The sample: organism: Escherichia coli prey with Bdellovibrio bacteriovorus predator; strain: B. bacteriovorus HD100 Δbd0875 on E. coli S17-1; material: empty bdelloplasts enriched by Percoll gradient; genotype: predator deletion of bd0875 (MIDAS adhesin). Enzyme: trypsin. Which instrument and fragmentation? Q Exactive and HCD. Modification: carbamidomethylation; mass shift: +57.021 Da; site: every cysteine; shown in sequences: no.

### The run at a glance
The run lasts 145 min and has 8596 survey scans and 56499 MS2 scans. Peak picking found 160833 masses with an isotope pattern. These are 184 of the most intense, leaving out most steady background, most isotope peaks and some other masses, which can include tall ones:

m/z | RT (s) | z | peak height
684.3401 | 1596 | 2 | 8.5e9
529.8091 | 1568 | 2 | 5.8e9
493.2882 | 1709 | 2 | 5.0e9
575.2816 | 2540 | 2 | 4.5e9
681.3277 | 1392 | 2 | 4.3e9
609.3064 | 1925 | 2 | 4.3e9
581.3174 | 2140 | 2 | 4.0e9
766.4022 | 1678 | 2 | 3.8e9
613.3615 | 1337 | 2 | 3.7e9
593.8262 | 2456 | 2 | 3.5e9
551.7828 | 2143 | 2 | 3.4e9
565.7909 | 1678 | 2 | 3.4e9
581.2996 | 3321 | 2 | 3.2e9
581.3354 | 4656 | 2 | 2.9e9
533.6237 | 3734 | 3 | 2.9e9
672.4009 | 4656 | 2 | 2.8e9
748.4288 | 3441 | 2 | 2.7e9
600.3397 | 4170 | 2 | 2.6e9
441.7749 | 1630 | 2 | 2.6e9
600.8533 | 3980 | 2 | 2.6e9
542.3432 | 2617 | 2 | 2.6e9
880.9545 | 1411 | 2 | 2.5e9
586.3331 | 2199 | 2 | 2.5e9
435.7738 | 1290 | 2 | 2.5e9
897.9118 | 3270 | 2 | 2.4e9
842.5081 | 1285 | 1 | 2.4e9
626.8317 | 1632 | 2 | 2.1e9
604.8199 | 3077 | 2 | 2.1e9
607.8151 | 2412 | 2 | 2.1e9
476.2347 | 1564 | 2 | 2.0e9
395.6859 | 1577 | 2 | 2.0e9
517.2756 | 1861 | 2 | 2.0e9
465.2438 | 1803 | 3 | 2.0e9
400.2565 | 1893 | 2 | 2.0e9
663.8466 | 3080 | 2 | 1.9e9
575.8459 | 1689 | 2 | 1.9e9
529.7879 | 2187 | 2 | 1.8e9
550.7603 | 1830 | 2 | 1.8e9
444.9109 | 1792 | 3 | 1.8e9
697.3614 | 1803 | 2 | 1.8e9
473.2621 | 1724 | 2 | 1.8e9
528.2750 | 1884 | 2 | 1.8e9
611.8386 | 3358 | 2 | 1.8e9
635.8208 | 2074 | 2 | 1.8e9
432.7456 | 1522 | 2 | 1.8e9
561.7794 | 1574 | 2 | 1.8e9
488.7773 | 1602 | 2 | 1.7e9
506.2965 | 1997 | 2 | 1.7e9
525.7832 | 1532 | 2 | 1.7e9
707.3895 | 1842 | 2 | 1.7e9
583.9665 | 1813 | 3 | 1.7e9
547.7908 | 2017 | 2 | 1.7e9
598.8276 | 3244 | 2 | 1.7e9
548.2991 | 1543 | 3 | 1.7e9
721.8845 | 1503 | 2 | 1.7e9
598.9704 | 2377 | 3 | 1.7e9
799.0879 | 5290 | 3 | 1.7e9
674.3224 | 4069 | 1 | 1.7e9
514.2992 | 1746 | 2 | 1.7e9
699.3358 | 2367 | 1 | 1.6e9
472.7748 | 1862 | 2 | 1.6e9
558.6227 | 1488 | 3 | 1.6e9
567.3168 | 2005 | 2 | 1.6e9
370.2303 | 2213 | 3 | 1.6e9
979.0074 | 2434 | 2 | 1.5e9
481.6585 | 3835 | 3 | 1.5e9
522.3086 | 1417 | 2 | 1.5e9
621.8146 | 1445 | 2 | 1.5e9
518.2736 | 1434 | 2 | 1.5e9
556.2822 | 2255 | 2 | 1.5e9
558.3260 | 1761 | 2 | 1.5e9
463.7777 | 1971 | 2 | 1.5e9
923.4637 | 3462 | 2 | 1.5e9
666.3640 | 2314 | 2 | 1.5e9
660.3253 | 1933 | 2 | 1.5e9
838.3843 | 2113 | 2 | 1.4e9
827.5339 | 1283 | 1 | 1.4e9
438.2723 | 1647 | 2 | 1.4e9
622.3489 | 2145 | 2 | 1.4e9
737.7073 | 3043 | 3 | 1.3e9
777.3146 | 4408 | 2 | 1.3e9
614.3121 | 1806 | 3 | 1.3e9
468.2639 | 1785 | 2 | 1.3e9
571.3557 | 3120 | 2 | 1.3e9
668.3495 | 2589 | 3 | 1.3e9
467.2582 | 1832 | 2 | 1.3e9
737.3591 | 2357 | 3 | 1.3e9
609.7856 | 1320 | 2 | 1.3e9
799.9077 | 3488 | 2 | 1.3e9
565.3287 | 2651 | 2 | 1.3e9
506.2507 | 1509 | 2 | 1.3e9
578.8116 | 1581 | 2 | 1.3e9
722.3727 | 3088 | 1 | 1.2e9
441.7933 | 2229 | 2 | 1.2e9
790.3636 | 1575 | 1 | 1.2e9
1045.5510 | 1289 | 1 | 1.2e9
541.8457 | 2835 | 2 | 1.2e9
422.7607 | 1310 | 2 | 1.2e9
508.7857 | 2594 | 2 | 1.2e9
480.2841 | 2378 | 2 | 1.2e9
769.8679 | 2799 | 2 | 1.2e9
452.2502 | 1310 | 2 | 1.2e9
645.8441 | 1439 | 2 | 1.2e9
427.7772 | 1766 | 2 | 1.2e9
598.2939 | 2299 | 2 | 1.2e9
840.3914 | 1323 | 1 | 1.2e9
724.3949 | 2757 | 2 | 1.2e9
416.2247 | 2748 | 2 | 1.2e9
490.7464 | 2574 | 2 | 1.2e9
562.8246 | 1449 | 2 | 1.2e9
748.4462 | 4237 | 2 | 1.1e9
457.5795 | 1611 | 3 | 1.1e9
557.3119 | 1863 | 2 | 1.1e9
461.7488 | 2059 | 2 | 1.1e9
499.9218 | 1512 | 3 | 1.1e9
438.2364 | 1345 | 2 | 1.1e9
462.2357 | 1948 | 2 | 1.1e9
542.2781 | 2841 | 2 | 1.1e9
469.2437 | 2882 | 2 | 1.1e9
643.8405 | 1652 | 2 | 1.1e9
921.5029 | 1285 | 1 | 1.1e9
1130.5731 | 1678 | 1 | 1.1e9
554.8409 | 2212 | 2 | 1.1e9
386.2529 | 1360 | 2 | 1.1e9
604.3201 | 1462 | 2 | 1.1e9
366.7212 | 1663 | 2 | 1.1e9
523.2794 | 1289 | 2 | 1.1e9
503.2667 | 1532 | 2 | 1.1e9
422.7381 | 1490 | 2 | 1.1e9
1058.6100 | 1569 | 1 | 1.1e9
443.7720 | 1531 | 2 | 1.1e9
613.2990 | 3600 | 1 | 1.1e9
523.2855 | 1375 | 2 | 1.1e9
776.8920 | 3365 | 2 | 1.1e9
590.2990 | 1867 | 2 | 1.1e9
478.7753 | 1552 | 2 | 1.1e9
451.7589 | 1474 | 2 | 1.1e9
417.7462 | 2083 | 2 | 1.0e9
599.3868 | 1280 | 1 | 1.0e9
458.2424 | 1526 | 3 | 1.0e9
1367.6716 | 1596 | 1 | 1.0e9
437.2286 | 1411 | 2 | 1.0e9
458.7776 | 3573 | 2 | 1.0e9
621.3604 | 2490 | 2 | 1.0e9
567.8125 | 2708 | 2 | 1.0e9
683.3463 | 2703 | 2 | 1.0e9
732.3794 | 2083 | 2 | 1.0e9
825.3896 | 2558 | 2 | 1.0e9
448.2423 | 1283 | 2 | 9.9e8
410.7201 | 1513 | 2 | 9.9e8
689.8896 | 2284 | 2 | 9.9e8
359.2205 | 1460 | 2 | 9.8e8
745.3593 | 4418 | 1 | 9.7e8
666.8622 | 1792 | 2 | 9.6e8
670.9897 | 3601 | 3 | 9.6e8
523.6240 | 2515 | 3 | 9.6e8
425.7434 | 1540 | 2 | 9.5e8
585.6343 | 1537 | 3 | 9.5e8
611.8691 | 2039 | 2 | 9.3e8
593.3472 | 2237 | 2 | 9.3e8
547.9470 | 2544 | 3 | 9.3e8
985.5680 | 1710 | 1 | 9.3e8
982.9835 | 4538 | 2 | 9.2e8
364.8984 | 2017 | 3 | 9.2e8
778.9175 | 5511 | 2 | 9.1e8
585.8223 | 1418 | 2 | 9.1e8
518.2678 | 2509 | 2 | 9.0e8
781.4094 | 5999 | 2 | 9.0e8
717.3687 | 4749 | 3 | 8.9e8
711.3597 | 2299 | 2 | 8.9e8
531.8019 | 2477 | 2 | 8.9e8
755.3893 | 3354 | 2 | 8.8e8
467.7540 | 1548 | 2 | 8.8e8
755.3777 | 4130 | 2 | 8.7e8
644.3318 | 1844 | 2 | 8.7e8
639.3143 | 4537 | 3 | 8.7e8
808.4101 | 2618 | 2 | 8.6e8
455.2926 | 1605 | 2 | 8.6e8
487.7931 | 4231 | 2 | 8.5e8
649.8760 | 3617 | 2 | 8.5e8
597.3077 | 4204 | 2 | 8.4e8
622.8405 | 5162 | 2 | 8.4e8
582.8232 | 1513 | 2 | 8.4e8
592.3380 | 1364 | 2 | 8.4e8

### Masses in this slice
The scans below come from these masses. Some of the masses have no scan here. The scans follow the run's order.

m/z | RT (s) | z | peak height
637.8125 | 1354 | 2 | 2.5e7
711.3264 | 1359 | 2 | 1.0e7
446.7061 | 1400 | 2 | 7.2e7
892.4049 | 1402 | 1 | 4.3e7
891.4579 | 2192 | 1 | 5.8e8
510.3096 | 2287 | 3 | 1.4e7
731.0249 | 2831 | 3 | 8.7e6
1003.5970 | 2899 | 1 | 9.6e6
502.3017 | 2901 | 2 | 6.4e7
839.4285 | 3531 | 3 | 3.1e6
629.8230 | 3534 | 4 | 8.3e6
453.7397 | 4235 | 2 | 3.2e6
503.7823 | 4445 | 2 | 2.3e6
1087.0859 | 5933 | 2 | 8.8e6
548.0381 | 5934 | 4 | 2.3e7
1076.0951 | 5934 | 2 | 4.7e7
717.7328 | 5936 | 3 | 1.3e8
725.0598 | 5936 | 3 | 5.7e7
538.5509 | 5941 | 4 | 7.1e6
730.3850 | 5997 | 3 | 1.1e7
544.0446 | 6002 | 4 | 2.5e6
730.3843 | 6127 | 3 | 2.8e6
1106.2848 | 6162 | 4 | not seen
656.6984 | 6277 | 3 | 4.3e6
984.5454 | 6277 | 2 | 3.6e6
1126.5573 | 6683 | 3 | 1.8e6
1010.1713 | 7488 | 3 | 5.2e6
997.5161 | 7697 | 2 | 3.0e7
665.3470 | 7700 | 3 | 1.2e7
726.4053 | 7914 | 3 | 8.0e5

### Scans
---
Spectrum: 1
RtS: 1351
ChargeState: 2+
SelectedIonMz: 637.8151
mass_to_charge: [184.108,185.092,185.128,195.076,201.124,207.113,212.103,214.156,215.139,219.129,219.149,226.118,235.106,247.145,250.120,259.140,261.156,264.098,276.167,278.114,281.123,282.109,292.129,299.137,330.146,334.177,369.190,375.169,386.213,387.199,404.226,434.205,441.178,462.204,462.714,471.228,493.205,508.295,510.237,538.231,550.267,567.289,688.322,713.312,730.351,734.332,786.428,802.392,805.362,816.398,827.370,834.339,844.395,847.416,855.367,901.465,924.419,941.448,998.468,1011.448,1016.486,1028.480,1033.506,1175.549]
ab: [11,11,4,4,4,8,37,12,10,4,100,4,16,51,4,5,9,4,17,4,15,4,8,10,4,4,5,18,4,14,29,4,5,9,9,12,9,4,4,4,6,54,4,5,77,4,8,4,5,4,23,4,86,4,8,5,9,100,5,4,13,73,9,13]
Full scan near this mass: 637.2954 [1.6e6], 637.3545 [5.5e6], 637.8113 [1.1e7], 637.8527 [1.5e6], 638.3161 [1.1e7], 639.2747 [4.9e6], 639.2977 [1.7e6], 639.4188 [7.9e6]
Fragment matches: {"184.108": "PN-CO internal", "185.092": "SP internal", "207.113": "FS-CO internal", "212.103": "PN internal", "219.149": "a2+", "235.106": "FS internal", "247.145": "b2+", "250.120": "NY-CO internal", "259.140": "y2-NH3+", "276.167": "y2+", "278.114": "NY internal", "281.123": "SPN-H2O internal", "292.129": "YQ internal", "299.137": "SPN internal", "334.177": "b3+", "375.169": "PNY internal", "386.213": "y3-H2O+", "387.199": "y3-NH3+", "404.226": "y3+", "441.178": "NYY internal", "462.714": "y7-NH3++", "471.228": "y7++", "538.231": "PNYY internal", "550.267": "y4-NH3+", "567.289": "y4+", "730.351": "y5+", "827.370": "y6-NH3+", "844.395": "y6+", "924.419": "y7-NH3+", "941.448": "y7+", "1011.448": "y8-NH3+", "1028.480": "y8+", "1175.549": "y9+"}
Shortlist:
  VFSPNYYQTR (0.99)

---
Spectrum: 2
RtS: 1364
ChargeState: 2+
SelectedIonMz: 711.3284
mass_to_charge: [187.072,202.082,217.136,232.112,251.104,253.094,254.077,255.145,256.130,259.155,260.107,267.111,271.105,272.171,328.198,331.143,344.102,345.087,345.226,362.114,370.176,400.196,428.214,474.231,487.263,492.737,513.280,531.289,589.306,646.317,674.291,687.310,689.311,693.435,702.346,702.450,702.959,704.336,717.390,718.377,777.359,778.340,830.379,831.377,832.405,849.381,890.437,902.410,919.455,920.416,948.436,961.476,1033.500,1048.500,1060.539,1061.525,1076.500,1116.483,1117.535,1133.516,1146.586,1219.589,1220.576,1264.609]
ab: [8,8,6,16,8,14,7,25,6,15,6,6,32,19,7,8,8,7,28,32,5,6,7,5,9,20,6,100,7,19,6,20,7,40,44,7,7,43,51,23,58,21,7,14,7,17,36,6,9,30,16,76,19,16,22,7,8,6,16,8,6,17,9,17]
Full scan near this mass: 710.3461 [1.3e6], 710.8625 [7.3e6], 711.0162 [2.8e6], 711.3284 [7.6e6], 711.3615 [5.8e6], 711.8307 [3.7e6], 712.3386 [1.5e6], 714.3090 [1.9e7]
Fragment matches: {"202.082": "b2+", "255.145": "y2-NH3+", "272.171": "y2+", "331.143": "CVA internal", "344.102": "b3-H2O+", "345.087": "b3-NH3+", "362.114": "b3+", "513.280": "y5-H2O+", "531.289": "y5+", "646.317": "y6+", "777.359": "y7+", "890.437": "y8+", "961.476": "y9+", "1060.539": "y10+", "1220.576": "y11+"}
Shortlist:
  NSCVAIMDGTTPR (0.99)

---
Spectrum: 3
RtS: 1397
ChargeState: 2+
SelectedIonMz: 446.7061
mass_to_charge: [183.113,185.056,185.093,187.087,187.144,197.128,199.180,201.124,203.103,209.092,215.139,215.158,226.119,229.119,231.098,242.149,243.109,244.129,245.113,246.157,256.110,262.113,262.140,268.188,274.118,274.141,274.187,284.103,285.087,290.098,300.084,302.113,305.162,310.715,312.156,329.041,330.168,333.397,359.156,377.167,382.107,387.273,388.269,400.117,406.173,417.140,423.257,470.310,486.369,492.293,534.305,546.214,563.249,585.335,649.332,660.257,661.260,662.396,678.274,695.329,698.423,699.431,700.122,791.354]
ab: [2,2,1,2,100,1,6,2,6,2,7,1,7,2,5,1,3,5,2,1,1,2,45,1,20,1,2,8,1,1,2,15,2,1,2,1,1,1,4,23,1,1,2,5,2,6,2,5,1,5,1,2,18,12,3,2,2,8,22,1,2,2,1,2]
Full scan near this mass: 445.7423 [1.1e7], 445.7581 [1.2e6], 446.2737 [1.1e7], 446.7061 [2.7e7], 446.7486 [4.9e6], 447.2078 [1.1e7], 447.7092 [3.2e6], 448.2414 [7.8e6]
Fragment matches: {"187.144": "a2+", "197.128": "b2-H2O+", "201.124": "LD-CO internal", "215.139": "b2+", "229.119": "LD internal", "244.129": "y2-H2O+", "245.113": "y2-NH3+", "262.140": "y2+", "274.118": "DW-CO internal", "302.113": "DW internal", "312.156": "b3-H2O+", "330.168": "b3+", "359.156": "y3-H2O+", "377.167": "y3+", "417.140": "DWD internal", "546.214": "y4-NH3+", "563.249": "y4+", "660.257": "y5-H2O+", "678.274": "y5+", "791.354": "y6+"}
Shortlist:
  TLDWDDK (0.98)

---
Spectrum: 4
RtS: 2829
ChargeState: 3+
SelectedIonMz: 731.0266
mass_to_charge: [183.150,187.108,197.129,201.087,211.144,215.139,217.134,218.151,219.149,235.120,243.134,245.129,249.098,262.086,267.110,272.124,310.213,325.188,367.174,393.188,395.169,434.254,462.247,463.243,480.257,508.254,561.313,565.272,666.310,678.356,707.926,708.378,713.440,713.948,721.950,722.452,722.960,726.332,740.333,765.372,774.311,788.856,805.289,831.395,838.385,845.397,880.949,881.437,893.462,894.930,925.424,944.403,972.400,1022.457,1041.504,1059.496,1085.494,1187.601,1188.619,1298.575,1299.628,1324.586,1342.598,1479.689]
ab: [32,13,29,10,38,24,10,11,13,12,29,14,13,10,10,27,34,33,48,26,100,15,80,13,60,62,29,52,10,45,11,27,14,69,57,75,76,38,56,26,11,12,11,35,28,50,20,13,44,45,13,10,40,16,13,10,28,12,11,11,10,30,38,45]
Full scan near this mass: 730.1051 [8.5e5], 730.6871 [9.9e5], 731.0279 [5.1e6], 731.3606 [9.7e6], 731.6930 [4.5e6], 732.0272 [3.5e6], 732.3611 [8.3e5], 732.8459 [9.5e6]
Fragment matches: {"272.124": "y3-H2O+", "310.213": "PLV internal", "367.174": "a4+", "393.188": "SAHP internal", "395.169": "b4+", "480.257": "a5+", "508.254": "b5+", "565.272": "b6+", "678.356": "b7+", "740.333": "b14++", "788.856": "b15++", "838.385": "b8+", "845.397": "b16++", "894.930": "b17++", "925.424": "b9+", "1324.586": "b13-H2O+", "1342.598": "b13+"}
Shortlist:
  AGEHIGICSVCSAHPLVIEAA (0.99)

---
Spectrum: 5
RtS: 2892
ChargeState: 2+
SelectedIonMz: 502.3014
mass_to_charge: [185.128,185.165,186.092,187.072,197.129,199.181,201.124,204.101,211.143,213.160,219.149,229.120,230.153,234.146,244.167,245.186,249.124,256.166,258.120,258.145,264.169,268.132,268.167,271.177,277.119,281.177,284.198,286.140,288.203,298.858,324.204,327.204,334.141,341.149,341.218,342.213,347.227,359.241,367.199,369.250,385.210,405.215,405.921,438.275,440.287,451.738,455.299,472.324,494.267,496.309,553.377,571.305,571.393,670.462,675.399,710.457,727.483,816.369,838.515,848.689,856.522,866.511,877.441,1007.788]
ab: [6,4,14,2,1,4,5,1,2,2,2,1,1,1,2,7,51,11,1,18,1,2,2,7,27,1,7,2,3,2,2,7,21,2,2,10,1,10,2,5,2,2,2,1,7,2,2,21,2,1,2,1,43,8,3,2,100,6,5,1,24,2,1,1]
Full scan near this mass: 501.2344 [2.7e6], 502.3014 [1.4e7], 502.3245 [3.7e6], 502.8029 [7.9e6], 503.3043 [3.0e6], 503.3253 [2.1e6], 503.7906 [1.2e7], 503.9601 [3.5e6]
Fragment matches: {"185.128": "IA internal", "185.165": "VI-CO internal", "187.072": "EG internal", "213.160": "VI internal", "249.124": "a2+", "256.166": "GVV internal", "271.177": "y2-NH3+", "277.119": "b2+", "284.198": "VIA internal", "286.140": "EGV internal", "288.203": "y2+", "334.141": "b3+", "342.213": "y3-NH3+", "359.241": "y3+", "369.250": "GVVI internal", "385.210": "EGVV internal", "455.299": "y4-NH3+", "472.324": "y4+", "571.393": "y5+", "670.462": "y6+", "710.457": "y7-NH3+", "727.483": "y7+", "838.515": "y8-H2O+", "856.522": "y8+"}
Shortlist:
  FEGVVIAIR (0.99)

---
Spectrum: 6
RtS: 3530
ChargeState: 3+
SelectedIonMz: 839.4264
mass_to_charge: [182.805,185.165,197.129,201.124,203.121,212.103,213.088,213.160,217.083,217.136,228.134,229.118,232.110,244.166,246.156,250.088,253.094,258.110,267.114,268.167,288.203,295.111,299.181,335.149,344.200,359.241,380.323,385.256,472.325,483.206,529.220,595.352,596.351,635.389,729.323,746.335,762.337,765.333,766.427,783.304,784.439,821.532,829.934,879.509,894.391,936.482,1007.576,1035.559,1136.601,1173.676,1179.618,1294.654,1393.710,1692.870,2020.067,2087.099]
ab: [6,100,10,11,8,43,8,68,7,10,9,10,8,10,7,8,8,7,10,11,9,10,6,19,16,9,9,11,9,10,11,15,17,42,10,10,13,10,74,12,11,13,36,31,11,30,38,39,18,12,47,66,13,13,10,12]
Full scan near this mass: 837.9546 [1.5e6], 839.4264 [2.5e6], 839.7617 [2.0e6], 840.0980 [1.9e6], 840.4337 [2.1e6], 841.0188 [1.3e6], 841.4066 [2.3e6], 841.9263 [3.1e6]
Fragment matches: {"185.165": "a2+", "213.160": "b2+", "246.156": "y2+", "253.094": "DH internal", "267.114": "MY-CO internal", "295.111": "MY internal", "344.200": "b3+", "359.241": "y3+", "472.325": "y4+", "483.206": "MVDH internal", "635.389": "y5+", "766.427": "y6+", "879.509": "y7+", "1007.576": "y8+", "1179.618": "y10+", "1294.654": "y11+", "1393.710": "y12+", "1692.870": "y15+"}
Shortlist:
  VIMVDHEGNKVDGDQIMYIIAR (0.99)

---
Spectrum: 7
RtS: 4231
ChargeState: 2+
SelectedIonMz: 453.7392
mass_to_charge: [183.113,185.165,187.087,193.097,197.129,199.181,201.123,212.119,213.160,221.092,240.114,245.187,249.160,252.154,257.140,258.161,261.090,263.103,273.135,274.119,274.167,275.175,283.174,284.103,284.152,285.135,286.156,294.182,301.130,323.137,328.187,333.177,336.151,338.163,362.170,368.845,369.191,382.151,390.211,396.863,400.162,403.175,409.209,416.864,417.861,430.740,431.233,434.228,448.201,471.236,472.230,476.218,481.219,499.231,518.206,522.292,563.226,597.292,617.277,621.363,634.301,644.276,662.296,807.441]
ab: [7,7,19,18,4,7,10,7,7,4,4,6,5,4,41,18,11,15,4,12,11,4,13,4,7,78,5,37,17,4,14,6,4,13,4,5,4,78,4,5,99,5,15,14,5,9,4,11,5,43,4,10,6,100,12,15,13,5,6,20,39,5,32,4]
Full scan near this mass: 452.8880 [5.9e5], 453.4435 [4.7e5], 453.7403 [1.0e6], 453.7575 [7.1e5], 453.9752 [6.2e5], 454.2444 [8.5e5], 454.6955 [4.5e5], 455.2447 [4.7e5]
Fragment matches: {"245.187": "y2+", "257.140": "a2+", "263.103": "FD internal", "285.135": "b2+", "362.170": "FDV internal", "382.151": "b3-H2O+", "400.162": "b3+", "471.236": "a4+", "481.219": "b4-H2O+", "499.231": "b4+", "634.301": "a5+", "644.276": "b5-H2O+", "662.296": "b5+"}
Shortlist:
  HFDVYIL (0.80)
  something unlisted (0.20)

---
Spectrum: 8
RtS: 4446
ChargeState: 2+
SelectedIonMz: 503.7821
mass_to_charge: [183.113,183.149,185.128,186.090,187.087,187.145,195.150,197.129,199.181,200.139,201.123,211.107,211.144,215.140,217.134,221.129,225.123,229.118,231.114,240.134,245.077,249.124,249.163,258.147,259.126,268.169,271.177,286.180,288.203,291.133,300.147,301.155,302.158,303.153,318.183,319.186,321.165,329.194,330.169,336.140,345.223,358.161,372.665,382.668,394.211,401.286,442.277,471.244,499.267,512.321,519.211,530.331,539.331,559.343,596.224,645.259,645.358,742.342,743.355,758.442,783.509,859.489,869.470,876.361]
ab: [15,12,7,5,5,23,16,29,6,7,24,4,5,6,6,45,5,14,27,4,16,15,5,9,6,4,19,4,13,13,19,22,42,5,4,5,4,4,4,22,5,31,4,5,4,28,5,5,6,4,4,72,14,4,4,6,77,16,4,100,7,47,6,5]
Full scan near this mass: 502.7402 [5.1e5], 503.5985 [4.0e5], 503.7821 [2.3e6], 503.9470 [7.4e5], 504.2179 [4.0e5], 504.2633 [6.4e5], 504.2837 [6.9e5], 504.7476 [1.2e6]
Fragment matches: {"187.145": "TL-CO internal", "197.129": "TL-H2O internal", "201.123": "LD-CO internal", "215.140": "TL internal", "221.129": "a2+", "229.118": "LD internal", "231.114": "b2-H2O+", "245.077": "DE internal", "249.124": "b2+", "271.177": "y2-NH3+", "288.203": "y2+", "330.169": "TLD internal", "358.161": "LDE internal", "401.286": "y3+", "471.244": "LDEL internal", "512.321": "y4-H2O+", "530.331": "y4+", "645.358": "y5+", "758.442": "y6+", "859.489": "y7+"}
Shortlist:
  FTLDELIR (0.99)

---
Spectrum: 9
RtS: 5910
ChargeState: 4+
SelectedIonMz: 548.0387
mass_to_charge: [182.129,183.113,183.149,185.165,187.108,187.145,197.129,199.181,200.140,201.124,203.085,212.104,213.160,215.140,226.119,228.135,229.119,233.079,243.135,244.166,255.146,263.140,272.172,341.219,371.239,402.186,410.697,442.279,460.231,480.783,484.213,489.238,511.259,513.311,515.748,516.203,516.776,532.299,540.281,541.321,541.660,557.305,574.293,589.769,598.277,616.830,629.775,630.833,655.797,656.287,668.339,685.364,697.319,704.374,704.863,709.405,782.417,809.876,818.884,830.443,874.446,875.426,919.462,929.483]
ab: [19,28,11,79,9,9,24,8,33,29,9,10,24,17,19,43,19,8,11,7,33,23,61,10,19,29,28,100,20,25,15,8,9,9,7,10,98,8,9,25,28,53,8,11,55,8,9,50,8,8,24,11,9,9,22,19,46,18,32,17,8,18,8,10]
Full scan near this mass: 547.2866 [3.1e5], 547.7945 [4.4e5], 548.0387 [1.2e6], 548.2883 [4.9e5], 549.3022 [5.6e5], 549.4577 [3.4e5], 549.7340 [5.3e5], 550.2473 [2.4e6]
Fragment matches: {"185.165": "a2+", "197.129": "VP internal", "200.140": "VQ-CO internal", "213.160": "b2+", "226.119": "PQ internal", "228.135": "VQ internal", "255.146": "y2-NH3+", "272.172": "y2+", "341.219": "b3+", "371.239": "y3+", "442.279": "y4+", "540.281": "y5-NH3+", "557.305": "y5+", "598.277": "y10++", "668.339": "y6-NH3+", "685.364": "y6+", "782.417": "y7+", "809.876": "y15-H2O++", "818.884": "y15++", "875.426": "y16++", "929.483": "y8+"}
Shortlist:
  IVQVIGAVVDVEFPQDAVPR with a calcium ion in place of two protons (+37.947 Da); the site is not settled (0.90)

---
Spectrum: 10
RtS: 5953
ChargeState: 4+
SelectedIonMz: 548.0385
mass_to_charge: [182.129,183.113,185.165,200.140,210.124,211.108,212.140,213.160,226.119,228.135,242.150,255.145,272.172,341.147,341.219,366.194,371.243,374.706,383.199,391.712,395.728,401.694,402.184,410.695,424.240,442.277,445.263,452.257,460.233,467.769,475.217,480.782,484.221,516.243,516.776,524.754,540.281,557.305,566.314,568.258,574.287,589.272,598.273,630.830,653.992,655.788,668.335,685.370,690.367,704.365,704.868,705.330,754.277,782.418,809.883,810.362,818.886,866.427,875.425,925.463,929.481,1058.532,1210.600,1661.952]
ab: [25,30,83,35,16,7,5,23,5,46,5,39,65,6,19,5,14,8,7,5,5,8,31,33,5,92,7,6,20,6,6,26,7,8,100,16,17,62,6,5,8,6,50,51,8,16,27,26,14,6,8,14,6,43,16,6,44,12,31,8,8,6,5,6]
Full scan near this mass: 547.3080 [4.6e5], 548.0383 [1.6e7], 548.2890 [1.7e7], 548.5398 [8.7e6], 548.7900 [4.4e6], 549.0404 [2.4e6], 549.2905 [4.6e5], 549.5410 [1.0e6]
Same precursor as scan 9. A modification may sit on another residue here, which would move the fragments between the two sites. The peaks in common include scan 9's y3+, y4+, y5+, y6+, y7+, y8+, y15++ and y16++.
Fragment matches: {"185.165": "a2+", "200.140": "VQ-CO internal", "213.160": "b2+", "226.119": "PQ internal", "228.135": "VQ internal", "242.150": "IGA internal", "255.145": "y2-NH3+", "272.172": "y2+", "341.147": "PQD internal", "341.219": "b3+", "371.243": "y3+", "383.199": "y7-NH3++", "391.712": "y7++", "442.277": "y4+", "540.281": "y5-NH3+", "557.305": "y5+", "655.788": "y11++", "668.335": "y6-NH3+", "685.370": "y6+", "705.330": "y12++", "782.418": "y7+", "809.883": "y15-H2O++", "818.886": "y15++", "866.427": "y16-H2O++", "875.425": "y16++", "929.481": "y8+", "1058.532": "y9+"}
Shortlist:
  IVQVIGAVVDVEFPQDAVPR, carrying a calcium ion in place of two protons (+37.947 Da) at an undetermined site (0.90)

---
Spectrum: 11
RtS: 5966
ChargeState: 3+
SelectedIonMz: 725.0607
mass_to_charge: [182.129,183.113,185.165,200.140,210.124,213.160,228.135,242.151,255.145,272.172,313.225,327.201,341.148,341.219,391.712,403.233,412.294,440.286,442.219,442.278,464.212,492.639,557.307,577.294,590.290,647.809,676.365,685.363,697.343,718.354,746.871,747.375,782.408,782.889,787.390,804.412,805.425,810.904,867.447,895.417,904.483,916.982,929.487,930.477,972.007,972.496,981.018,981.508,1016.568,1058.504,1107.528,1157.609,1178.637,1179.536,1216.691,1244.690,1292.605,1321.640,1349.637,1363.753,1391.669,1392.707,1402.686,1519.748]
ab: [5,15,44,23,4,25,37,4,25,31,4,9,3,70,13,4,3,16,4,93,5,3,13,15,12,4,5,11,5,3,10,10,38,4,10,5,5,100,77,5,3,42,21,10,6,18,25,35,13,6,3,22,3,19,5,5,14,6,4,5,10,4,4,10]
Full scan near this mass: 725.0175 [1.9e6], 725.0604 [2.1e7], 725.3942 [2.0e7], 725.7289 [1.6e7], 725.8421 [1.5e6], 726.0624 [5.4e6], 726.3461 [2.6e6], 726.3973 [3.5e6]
Compared with scan 10, this peptide measures about 15.96 Da lighter. The peaks in common include scan 10's b2+, b3+, y2+, y4+, y5+, y6+, y7++ and y8+. Shifted by that mass, divided by the ion's charge: that scan's y11++ to 647.809, y12++ to 697.343, y15++ to 810.904, y16++ to 867.447.
Fragment matches: {"185.165": "a2+", "200.140": "VQ-CO internal", "213.160": "b2+", "228.135": "VQ internal", "242.151": "IGA internal", "255.145": "y2-NH3+", "272.172": "y2+", "313.225": "a3+", "327.201": "VQV internal", "341.148": "PQD internal", "341.219": "b3+", "391.712": "y7++", "412.294": "a4+", "440.286": "b4+", "442.278": "y4+", "557.307": "y5+", "647.809": "y11++", "685.363": "y6+", "697.343": "y12++", "746.871": "y13++", "747.375": "y13++ iso1", "810.904": "y15++", "867.447": "y16++", "916.982": "y17++", "929.487": "y8+", "972.007": "y18-H2O++", "972.496": "y18-NH3++", "981.018": "y18++", "1157.609": "y10+", "1216.691": "a12+", "1244.690": "b12+"}
Shortlist:
  IVQVIGAVVDVEFPQDAVPR with a sodium ion in place of a proton (+21.982 Da) (unlocalised) (0.90)

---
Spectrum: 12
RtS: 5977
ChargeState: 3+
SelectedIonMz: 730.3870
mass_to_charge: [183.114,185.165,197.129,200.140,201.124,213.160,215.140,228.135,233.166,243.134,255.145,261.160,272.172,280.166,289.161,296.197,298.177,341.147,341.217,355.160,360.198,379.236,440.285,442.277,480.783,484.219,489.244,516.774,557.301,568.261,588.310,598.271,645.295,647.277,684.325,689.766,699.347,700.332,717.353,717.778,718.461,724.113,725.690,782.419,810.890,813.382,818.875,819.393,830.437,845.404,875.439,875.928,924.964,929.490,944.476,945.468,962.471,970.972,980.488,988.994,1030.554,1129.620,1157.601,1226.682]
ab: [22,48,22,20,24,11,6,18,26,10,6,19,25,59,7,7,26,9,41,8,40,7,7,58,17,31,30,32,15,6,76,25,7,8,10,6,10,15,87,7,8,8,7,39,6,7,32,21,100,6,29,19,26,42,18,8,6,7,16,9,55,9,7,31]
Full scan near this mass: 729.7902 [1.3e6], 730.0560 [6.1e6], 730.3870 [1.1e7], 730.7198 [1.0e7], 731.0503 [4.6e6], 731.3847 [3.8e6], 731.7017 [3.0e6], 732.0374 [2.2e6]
Same neutral mass as scan 9, at another charge. A modification may sit on another residue here, which would move the fragments between the two sites. Recurring here: that scan's b3+, y2+, y4+, y5+, y7+, y8+, y15++ and y16++.
Fragment matches: {"185.165": "a2+", "213.160": "b2+", "228.135": "GAV internal", "255.145": "y2-NH3+", "272.172": "y2+", "341.147": "PQD internal", "341.217": "b3+", "440.285": "b4+", "442.277": "y4+", "557.301": "y5+", "647.277": "y11-NH3++", "782.419": "y7+", "818.875": "y15++", "875.439": "y16++", "924.964": "y17++", "929.490": "y8+", "980.488": "y18-NH3++", "988.994": "y18++", "1157.601": "y10+"}
Shortlist:
  IVQVIGAVVDVEFPQDAVPR with a potassium ion in place of a proton (+37.956 Da); the site is not settled (0.90)
Looks chimeric with: IFTEDGVSIPVTVIEVEANR, charge 3, m/z 730.05; its peaks: b2+ 261.160, y2+ 289.161, y3+ 360.198, y4+ 489.244, y5+ 588.310, y6+ 717.353, y7+ 830.437, y9+ 1030.554, y10+ 1129.620

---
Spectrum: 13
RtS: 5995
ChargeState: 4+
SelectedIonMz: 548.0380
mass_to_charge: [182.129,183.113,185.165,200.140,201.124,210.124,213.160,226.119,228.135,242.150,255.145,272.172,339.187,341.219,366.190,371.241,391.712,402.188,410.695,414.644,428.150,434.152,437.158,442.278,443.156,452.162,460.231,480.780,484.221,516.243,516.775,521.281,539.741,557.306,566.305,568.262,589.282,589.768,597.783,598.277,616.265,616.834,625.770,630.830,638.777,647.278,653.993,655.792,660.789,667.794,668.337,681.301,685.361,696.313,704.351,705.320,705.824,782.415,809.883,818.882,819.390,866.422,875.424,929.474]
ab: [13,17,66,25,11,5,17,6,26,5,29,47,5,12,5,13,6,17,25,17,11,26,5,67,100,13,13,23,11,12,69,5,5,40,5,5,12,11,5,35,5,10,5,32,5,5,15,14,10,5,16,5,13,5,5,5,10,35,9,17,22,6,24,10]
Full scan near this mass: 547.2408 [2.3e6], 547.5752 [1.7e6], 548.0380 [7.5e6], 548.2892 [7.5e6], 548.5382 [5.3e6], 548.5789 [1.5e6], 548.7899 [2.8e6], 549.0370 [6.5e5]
The same precursor as scan 10. The peaks in common include scan 10's y6+, y7+, y7++, y8+, y11++, y12++, y15++ and y16++.
Fragment matches: {"185.165": "a2+", "200.140": "VQ-CO internal", "213.160": "b2+", "226.119": "PQ internal", "228.135": "VQ internal", "242.150": "IGA internal", "255.145": "y2-NH3+", "272.172": "y2+", "341.219": "b3+", "371.241": "y3+", "391.712": "y7++", "442.278": "y4+", "557.306": "y5+", "647.278": "y11-NH3++", "655.792": "y11++", "668.337": "y6-NH3+", "685.361": "y6+", "696.313": "y12-H2O++", "705.320": "y12++", "782.415": "y7+", "809.883": "y15-H2O++", "818.882": "y15++", "819.390": "y15++ iso1", "866.422": "y16-H2O++", "875.424": "y16++", "929.474": "y8+"}
Shortlist:
  IVQVIGAVVDVEFPQDAVPR and a calcium ion in place of two protons (+37.947 Da), position not fixed by the fragments (0.90)

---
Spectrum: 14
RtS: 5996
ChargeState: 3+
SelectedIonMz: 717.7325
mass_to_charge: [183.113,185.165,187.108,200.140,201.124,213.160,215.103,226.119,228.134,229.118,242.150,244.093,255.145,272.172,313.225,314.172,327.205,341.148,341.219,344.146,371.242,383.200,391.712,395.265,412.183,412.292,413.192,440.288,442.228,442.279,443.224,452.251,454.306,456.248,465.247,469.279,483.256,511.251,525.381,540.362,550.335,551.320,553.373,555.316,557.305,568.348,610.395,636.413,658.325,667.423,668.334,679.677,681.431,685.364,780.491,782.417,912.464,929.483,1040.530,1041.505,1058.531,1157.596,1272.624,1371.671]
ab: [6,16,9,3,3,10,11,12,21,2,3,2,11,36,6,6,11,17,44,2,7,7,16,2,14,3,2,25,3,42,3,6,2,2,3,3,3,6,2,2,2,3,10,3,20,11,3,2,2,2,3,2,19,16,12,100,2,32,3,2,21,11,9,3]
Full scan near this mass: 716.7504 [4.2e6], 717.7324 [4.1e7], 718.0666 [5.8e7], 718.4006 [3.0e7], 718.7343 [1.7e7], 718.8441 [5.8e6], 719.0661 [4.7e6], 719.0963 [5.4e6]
Against scan 11, this peptide measures about 21.98 Da lighter. Shared peaks include scan 11's b4+, y2+, y4+, y5+, y6+, y7++, y8+ and y10+.
Fragment matches: {"185.165": "a2+", "187.108": "VD-CO internal", "200.140": "VQ-CO internal", "201.124": "VE-CO internal", "213.160": "b2+", "215.103": "VD internal", "226.119": "PQ internal", "228.134": "VQ internal", "229.118": "VE internal", "242.150": "IGA internal", "244.093": "QD internal", "255.145": "y2-NH3+", "272.172": "y2+", "313.225": "a3+", "314.172": "VVD internal", "327.205": "VQV internal", "341.148": "PQD internal", "341.219": "b3+", "344.146": "DVE internal", "371.242": "y3+", "383.200": "y7-NH3++", "391.712": "y7++", "412.183": "PQDA internal", "412.292": "a4+", "440.288": "b4+", "442.279": "y4+", "465.247": "y8++", "511.251": "PQDAV internal", "525.381": "a5+", "553.373": "b5+", "557.305": "y5+", "610.395": "b6+", "668.334": "y6-NH3+", "681.431": "b7+", "685.364": "y6+", "782.417": "y7+", "912.464": "y8-NH3+", "929.483": "y8+", "1041.505": "y9-NH3+", "1058.531": "y9+", "1157.596": "y10+", "1272.624": "y11+"}
Shortlist:
  IVQVIGAVVDVEFPQDAVPR (0.99)

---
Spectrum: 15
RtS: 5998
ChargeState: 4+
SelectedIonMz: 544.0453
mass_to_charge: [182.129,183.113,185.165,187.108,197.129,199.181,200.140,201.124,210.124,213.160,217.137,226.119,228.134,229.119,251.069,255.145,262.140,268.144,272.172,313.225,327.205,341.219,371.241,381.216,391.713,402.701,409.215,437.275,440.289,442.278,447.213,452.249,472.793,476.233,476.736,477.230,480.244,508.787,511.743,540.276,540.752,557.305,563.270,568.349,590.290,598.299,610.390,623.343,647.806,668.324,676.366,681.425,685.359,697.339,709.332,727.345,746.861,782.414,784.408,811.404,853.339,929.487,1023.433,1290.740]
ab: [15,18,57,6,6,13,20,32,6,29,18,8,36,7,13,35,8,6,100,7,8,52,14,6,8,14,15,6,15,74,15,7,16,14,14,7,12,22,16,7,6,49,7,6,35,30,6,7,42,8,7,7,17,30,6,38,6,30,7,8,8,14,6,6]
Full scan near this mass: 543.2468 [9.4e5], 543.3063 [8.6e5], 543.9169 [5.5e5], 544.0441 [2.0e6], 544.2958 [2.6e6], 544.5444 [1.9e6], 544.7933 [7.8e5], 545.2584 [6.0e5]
Same neutral mass as scan 11, in a different charge state. A modification may sit on another residue here, which would move the fragments between the two sites. The peaks in common include scan 11's y4+, y5+, y6+, y7++, y8+, y11++, y12++ and y13++.
Fragment matches: {"185.165": "a2+", "197.129": "VP internal", "200.140": "VQ-CO internal", "213.160": "b2+", "226.119": "PQ internal", "228.134": "VQ internal", "255.145": "y2-NH3+", "272.172": "y2+", "313.225": "a3+", "327.205": "VQV internal", "341.219": "b3+", "371.241": "y3+", "391.713": "y7++", "440.289": "b4+", "442.278": "y4+", "540.276": "y5-NH3+", "540.752": "y9++", "557.305": "y5+", "590.290": "y10++", "610.390": "b6+", "647.806": "y11++", "668.324": "y6-NH3+", "681.425": "b7+", "685.359": "y6+", "697.339": "y12++", "746.861": "y13++", "782.414": "y7+", "929.487": "y8+"}
Shortlist:
  IVQVIGAVVDVEFPQDAVPR + a sodium ion in place of a proton (+21.982 Da) (site open) (0.90)

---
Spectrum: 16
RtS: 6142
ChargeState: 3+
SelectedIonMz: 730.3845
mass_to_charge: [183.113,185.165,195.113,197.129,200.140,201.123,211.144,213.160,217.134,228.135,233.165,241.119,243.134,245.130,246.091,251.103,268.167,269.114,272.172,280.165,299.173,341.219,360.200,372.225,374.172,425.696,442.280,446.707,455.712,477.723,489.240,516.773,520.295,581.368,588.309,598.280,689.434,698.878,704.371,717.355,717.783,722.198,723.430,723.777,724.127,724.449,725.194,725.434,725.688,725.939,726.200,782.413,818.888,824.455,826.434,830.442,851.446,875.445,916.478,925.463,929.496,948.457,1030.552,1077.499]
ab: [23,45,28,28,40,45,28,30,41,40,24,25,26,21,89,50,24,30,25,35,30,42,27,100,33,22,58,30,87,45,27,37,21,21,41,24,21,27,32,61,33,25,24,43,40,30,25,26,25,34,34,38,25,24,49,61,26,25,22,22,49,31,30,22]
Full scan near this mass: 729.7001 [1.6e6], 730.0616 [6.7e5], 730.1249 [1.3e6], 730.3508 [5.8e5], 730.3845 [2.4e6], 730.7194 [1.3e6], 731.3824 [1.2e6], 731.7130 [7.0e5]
Fragment matches: {"185.165": "a2+", "213.160": "b2+", "272.172": "y2+", "341.219": "b3+", "442.280": "y4+", "598.280": "y10++", "782.413": "y7+", "818.888": "y15++", "875.445": "y16++", "929.496": "y8+"}
Shortlist:
  IVQVIGAVVDVEFPQDAVPR + a potassium ion in place of a proton (+37.956 Da) (site open) (0.40)
  something unlisted (0.60)

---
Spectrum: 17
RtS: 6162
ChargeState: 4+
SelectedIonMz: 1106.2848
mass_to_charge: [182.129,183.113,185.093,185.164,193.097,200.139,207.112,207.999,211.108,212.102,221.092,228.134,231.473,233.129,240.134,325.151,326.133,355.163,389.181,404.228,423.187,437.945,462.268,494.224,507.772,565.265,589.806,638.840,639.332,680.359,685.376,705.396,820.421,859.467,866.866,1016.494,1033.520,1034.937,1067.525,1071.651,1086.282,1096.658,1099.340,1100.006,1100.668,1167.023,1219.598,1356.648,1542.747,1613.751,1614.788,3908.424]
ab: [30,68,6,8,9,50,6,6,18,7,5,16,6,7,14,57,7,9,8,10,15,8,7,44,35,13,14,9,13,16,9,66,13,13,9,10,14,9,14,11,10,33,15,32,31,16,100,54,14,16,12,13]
Fragment matches: {"200.139": "a2+", "211.108": "b2-NH3+", "228.134": "b2+", "240.134": "PAA internal", "325.151": "b3-H2O+", "326.133": "b3-NH3+", "355.163": "DPAA internal", "404.228": "y3+", "423.187": "b4-NH3+", "494.224": "b5-NH3+", "507.772": "b10-H2O++", "565.265": "b6-NH3+", "589.806": "b11-NH3++", "638.840": "b12-H2O++", "639.332": "b12-NH3++", "705.396": "y6+", "820.421": "y7+", "1016.494": "y9-NH3+", "1033.520": "y9+", "1219.598": "y11+", "1613.751": "y29++", "1614.788": "y14-H2O+"}
Shortlist:
  QVDPAALTVHYVTALGTDSFSQQMLDAWRGENVDTSLTQR with an M+1 precursor (0.20)
  QVDPAALTVHYVTALGTDSFSQ[+0.9840]QMLDAWRGENVDTSLTQR (0.20)
  QVDPAALTVHYVTALGTDSFSQQ[+0.9840]MLDAWRGENVDTSLTQR (0.15)
  something unlisted (0.45)

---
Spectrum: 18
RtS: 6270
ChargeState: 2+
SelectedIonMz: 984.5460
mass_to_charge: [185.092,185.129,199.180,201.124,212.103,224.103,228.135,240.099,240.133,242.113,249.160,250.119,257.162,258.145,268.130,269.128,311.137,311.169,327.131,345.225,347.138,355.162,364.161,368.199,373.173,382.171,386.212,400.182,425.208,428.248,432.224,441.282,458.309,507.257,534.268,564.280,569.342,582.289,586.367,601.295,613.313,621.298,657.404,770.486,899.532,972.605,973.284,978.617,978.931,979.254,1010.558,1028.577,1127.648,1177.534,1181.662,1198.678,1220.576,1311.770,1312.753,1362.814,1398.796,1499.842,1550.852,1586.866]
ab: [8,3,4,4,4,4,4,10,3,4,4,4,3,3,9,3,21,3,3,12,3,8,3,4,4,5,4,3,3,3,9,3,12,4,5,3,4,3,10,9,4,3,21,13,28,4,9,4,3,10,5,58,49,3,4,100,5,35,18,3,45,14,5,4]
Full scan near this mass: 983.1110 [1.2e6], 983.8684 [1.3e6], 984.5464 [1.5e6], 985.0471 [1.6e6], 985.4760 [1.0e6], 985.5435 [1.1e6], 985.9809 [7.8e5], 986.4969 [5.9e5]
Fragment matches: {"185.092": "PS internal", "185.129": "IA internal", "201.124": "SI internal", "212.103": "GGP internal", "224.103": "GPS-H2O internal", "228.135": "b3+", "242.113": "GPS internal", "345.225": "y3+", "373.173": "PSTS internal", "441.282": "y4-NH3+", "458.309": "y4+", "569.342": "y5-NH3+", "586.367": "y5+", "657.404": "y6+", "770.486": "y7+", "899.532": "y8+", "1010.558": "y9-H2O+", "1028.577": "y9+", "1127.648": "y10+", "1181.662": "y11-NH3+", "1198.678": "y11+", "1311.770": "y12+", "1398.796": "y13+", "1499.842": "y14+", "1586.866": "y15+"}
Shortlist:
  GIGGPSTSIAVEELAQLGIR (0.99)

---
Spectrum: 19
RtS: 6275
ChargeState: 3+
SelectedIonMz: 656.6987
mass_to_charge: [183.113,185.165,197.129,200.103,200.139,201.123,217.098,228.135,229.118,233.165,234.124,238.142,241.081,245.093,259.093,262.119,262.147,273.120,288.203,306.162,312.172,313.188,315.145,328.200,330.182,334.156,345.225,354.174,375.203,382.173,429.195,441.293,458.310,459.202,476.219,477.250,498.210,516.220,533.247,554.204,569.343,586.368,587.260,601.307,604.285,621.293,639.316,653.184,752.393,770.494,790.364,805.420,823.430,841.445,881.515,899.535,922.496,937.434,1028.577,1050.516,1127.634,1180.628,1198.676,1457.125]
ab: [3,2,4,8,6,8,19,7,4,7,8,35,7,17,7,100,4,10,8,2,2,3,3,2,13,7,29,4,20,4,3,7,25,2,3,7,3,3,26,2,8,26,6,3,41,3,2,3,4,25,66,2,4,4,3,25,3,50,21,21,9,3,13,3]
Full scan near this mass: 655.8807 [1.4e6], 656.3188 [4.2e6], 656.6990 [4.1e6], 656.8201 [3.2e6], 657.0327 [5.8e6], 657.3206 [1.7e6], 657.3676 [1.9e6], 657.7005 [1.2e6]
The same neutral mass as scan 18, at another charge and at about the same time. Recurring here: scan 18's y3+, y4+, y5+, y7+, y8+, y9+, y10+ and y11+.
Fragment matches: {"200.139": "a3+", "228.135": "b3+", "288.203": "y2+", "313.188": "LAQ internal", "328.200": "y3-NH3+", "345.225": "y3+", "458.310": "y4+", "569.343": "y5-NH3+", "586.368": "y5+", "639.316": "b8-H2O+", "752.393": "b9-H2O+", "770.494": "y7+", "823.430": "b10-H2O+", "841.445": "b10+", "881.515": "y8-H2O+", "899.535": "y8+", "922.496": "b11-H2O+", "1028.577": "y9+", "1127.634": "y10+", "1198.676": "y11+"}
Shortlist:
  GIGGPSTSIAVEELAQLGIR (0.99)

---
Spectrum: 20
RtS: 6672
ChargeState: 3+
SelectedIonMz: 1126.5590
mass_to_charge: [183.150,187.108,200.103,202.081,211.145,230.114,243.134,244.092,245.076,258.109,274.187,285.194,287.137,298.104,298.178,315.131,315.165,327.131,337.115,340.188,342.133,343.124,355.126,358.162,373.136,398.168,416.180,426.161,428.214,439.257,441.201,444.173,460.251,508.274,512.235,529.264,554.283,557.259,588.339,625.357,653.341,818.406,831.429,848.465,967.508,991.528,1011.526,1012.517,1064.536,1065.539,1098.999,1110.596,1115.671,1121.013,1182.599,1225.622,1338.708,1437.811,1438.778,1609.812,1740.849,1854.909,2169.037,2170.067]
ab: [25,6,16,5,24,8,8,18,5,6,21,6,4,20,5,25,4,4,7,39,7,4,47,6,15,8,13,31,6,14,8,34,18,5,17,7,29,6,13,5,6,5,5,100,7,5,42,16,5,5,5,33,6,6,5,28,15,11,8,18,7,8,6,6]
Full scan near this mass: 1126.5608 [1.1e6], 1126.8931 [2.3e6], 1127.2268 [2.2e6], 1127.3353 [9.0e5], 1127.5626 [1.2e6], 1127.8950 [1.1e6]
Fragment matches: {"183.150": "LP-CO internal", "187.108": "VS internal", "200.103": "AGA internal", "202.081": "SN internal", "211.145": "LP internal", "243.134": "IE internal", "244.092": "DAG internal", "245.076": "b2+", "274.187": "y2+", "298.104": "b3-H2O+", "315.131": "DAGA internal", "315.165": "SNL internal", "340.188": "PIE internal", "355.126": "b4-H2O+", "373.136": "b4+", "416.180": "a5+", "426.161": "b5-H2O+", "439.257": "PIEV internal", "444.173": "b5+", "460.251": "y4+", "529.264": "a6+", "554.283": "PIEVD internal", "557.259": "b6+", "588.339": "y5+", "831.429": "y7-NH3+", "848.465": "y7+", "1011.526": "y8+", "1110.596": "y9+", "1225.622": "y10+", "1338.708": "y11+", "1609.812": "y14+", "1740.849": "y15+", "1854.909": "y16+", "2169.037": "y19+"}
Shortlist:
  EDAGALPIEVDVSNLNMGDVIDVYPYKGEVR (0.99)

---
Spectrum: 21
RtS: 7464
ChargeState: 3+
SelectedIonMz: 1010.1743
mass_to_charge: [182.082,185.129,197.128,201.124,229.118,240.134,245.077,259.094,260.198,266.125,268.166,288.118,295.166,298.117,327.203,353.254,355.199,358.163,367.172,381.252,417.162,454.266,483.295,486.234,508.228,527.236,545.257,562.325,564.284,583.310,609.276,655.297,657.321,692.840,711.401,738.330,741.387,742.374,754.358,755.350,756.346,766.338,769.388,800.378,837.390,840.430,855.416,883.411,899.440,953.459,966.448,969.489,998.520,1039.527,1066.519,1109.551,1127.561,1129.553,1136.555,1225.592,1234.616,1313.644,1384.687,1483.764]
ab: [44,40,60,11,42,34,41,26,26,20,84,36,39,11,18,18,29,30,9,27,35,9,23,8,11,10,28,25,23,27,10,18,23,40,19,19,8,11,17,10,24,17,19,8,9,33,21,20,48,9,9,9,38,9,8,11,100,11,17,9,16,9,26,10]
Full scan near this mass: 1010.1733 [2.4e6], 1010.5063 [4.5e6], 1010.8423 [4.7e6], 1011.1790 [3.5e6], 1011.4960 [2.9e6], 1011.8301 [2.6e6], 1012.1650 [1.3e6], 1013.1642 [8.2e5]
Fragment matches: {"182.082": "y1+", "268.166": "PVA internal", "288.118": "b3+", "295.166": "y2+", "327.203": "KPT internal", "355.199": "EKP internal", "367.172": "HQT internal", "381.252": "PVAL internal", "417.162": "b4+", "454.266": "PTGVV internal", "486.234": "VEWA internal", "508.228": "NQHQ internal", "527.236": "FNQH internal", "545.257": "b5+", "562.325": "y5+", "564.284": "b11++", "583.310": "PTGVVE internal", "657.321": "b12++", "692.840": "b13++", "742.374": "b14++", "800.378": "b8+", "899.440": "b9+", "998.520": "b10+", "1039.527": "y9-NH3+", "1109.551": "b11-H2O+", "1127.561": "b11+", "1225.592": "b22-NH3++", "1313.644": "b12+", "1384.687": "b13+", "1483.764": "b14+"}
Shortlist:
  SAEEKPTGVVEWAVEVFNQHQTPVALY (0.99)

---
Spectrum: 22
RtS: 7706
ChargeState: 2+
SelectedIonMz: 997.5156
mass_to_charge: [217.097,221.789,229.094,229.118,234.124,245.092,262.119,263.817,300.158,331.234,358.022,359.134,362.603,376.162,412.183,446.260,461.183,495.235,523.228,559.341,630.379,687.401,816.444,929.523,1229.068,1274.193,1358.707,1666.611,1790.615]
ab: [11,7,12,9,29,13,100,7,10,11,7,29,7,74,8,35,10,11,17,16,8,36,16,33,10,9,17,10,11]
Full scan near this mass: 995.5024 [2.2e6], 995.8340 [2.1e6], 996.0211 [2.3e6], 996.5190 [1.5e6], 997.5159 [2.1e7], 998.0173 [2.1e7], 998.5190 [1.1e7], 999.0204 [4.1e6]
Fragment matches: {"229.094": "NN internal", "229.118": "ID internal", "234.124": "a2+", "245.092": "b2-NH3+", "262.119": "b2+", "331.234": "y3+", "359.134": "b3-NH3+", "376.162": "b3+", "446.260": "y4+", "495.235": "a4+", "523.228": "b4+", "559.341": "y5+", "630.379": "y6+", "687.401": "y7+", "816.444": "y8+", "929.523": "y9+", "1358.707": "y13+"}
Shortlist:
  FNNFINDSLLEGAIDALK (0.99)

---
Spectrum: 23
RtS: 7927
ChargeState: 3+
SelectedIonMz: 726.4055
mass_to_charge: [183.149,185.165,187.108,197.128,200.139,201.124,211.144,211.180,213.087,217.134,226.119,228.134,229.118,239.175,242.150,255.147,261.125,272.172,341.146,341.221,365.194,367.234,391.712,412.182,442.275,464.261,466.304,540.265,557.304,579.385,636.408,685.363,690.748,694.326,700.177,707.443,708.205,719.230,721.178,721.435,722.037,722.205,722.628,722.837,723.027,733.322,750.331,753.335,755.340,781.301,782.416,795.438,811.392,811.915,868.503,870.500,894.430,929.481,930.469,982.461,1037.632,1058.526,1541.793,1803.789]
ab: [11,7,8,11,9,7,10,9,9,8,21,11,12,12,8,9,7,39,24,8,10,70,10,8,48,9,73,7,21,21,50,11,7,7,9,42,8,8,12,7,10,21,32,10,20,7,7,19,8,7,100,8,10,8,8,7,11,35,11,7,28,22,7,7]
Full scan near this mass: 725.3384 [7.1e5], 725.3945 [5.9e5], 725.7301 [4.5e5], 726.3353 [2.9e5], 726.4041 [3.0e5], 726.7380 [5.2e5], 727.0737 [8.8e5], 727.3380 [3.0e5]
Compared with scan 14, the neutral mass is about 26.02 Da heavier. Shared peaks include scan 14's y2+, y4+, y5+, y6+, y7+, y7++, y8+ and y9+. Moved by the same mass: that scan's b2+ to 239.175, b3+ to 367.234, b4+ to 466.304, b5+ to 579.385, b6+ to 636.408.
Fragment matches: {"197.128": "VP internal", "200.139": "VQ-CO internal", "201.124": "VE-CO internal", "211.180": "a2+", "226.119": "PQ internal", "228.134": "VQ internal", "229.118": "VE internal", "239.175": "b2+", "242.150": "IGA internal", "255.147": "y2-NH3+", "272.172": "y2+", "341.146": "PQD internal", "367.234": "b3+", "391.712": "y7++", "412.182": "PQDA internal", "442.275": "y4+", "466.304": "b4+", "557.304": "y5+", "579.385": "b5+", "636.408": "b6+", "685.363": "y6+", "707.443": "b7+", "782.416": "y7+", "929.481": "y8+", "1058.526": "y9+", "1541.793": "y14+"}
Shortlist:
  [+26.0157]-IVQVIGAVVDVEFPQDAVPR (0.90)

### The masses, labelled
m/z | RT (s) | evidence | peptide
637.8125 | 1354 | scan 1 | VFSPNYYQTR
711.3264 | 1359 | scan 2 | NSCVAIMDGTTPR
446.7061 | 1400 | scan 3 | TLDWDDK
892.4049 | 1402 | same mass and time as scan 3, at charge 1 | TLDWDDK
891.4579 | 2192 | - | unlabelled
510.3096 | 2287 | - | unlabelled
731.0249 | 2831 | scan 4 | AGEHIGICSVCSAHPLVIEAA
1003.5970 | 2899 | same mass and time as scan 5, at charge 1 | FEGVVIAIR
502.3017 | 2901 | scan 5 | FEGVVIAIR
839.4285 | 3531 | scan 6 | VIMVDHEGNKVDGDQIMYIIAR
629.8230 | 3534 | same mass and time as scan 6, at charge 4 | VIMVDHEGNKVDGDQIMYIIAR
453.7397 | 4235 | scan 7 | HFDVYIL (uncertain)
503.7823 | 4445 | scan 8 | FTLDELIR
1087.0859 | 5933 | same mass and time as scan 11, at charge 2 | IVQVIGAVVDVEFPQDAVPR plus a sodium ion in place of a proton (+21.982 Da), site not determined
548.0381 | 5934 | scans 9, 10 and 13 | IVQVIGAVVDVEFPQDAVPR, carrying a calcium ion in place of two protons (+37.947 Da) at an undetermined site
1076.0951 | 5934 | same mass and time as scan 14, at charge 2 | IVQVIGAVVDVEFPQDAVPR
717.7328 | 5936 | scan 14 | IVQVIGAVVDVEFPQDAVPR
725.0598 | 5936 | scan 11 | IVQVIGAVVDVEFPQDAVPR + a sodium ion in place of a proton (+21.982 Da) (site open)
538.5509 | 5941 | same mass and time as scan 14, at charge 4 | IVQVIGAVVDVEFPQDAVPR
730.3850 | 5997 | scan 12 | IVQVIGAVVDVEFPQDAVPR, carrying a potassium ion in place of a proton (+37.956 Da) at an undetermined site
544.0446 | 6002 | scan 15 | IVQVIGAVVDVEFPQDAVPR with a sodium ion in place of a proton (+21.982 Da); the site is not settled
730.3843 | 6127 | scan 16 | IVQVIGAVVDVEFPQDAVPR plus a potassium ion in place of a proton (+37.956 Da), site not determined (only a guess)
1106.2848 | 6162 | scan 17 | QVDPAALTVHYVTALGTDSFSQQMLDAWRGENVDTSLTQR with an M+1 precursor (only a guess)
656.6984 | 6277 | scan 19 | GIGGPSTSIAVEELAQLGIR
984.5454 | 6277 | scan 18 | GIGGPSTSIAVEELAQLGIR
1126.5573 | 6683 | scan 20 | EDAGALPIEVDVSNLNMGDVIDVYPYKGEVR
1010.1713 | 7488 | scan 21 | SAEEKPTGVVEWAVEVFNQHQTPVALY
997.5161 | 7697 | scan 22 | FNNFINDSLLEGAIDALK
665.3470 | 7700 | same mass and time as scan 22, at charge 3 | FNNFINDSLLEGAIDALK
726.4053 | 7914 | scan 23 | [+26.0157]-IVQVIGAVVDVEFPQDAVPR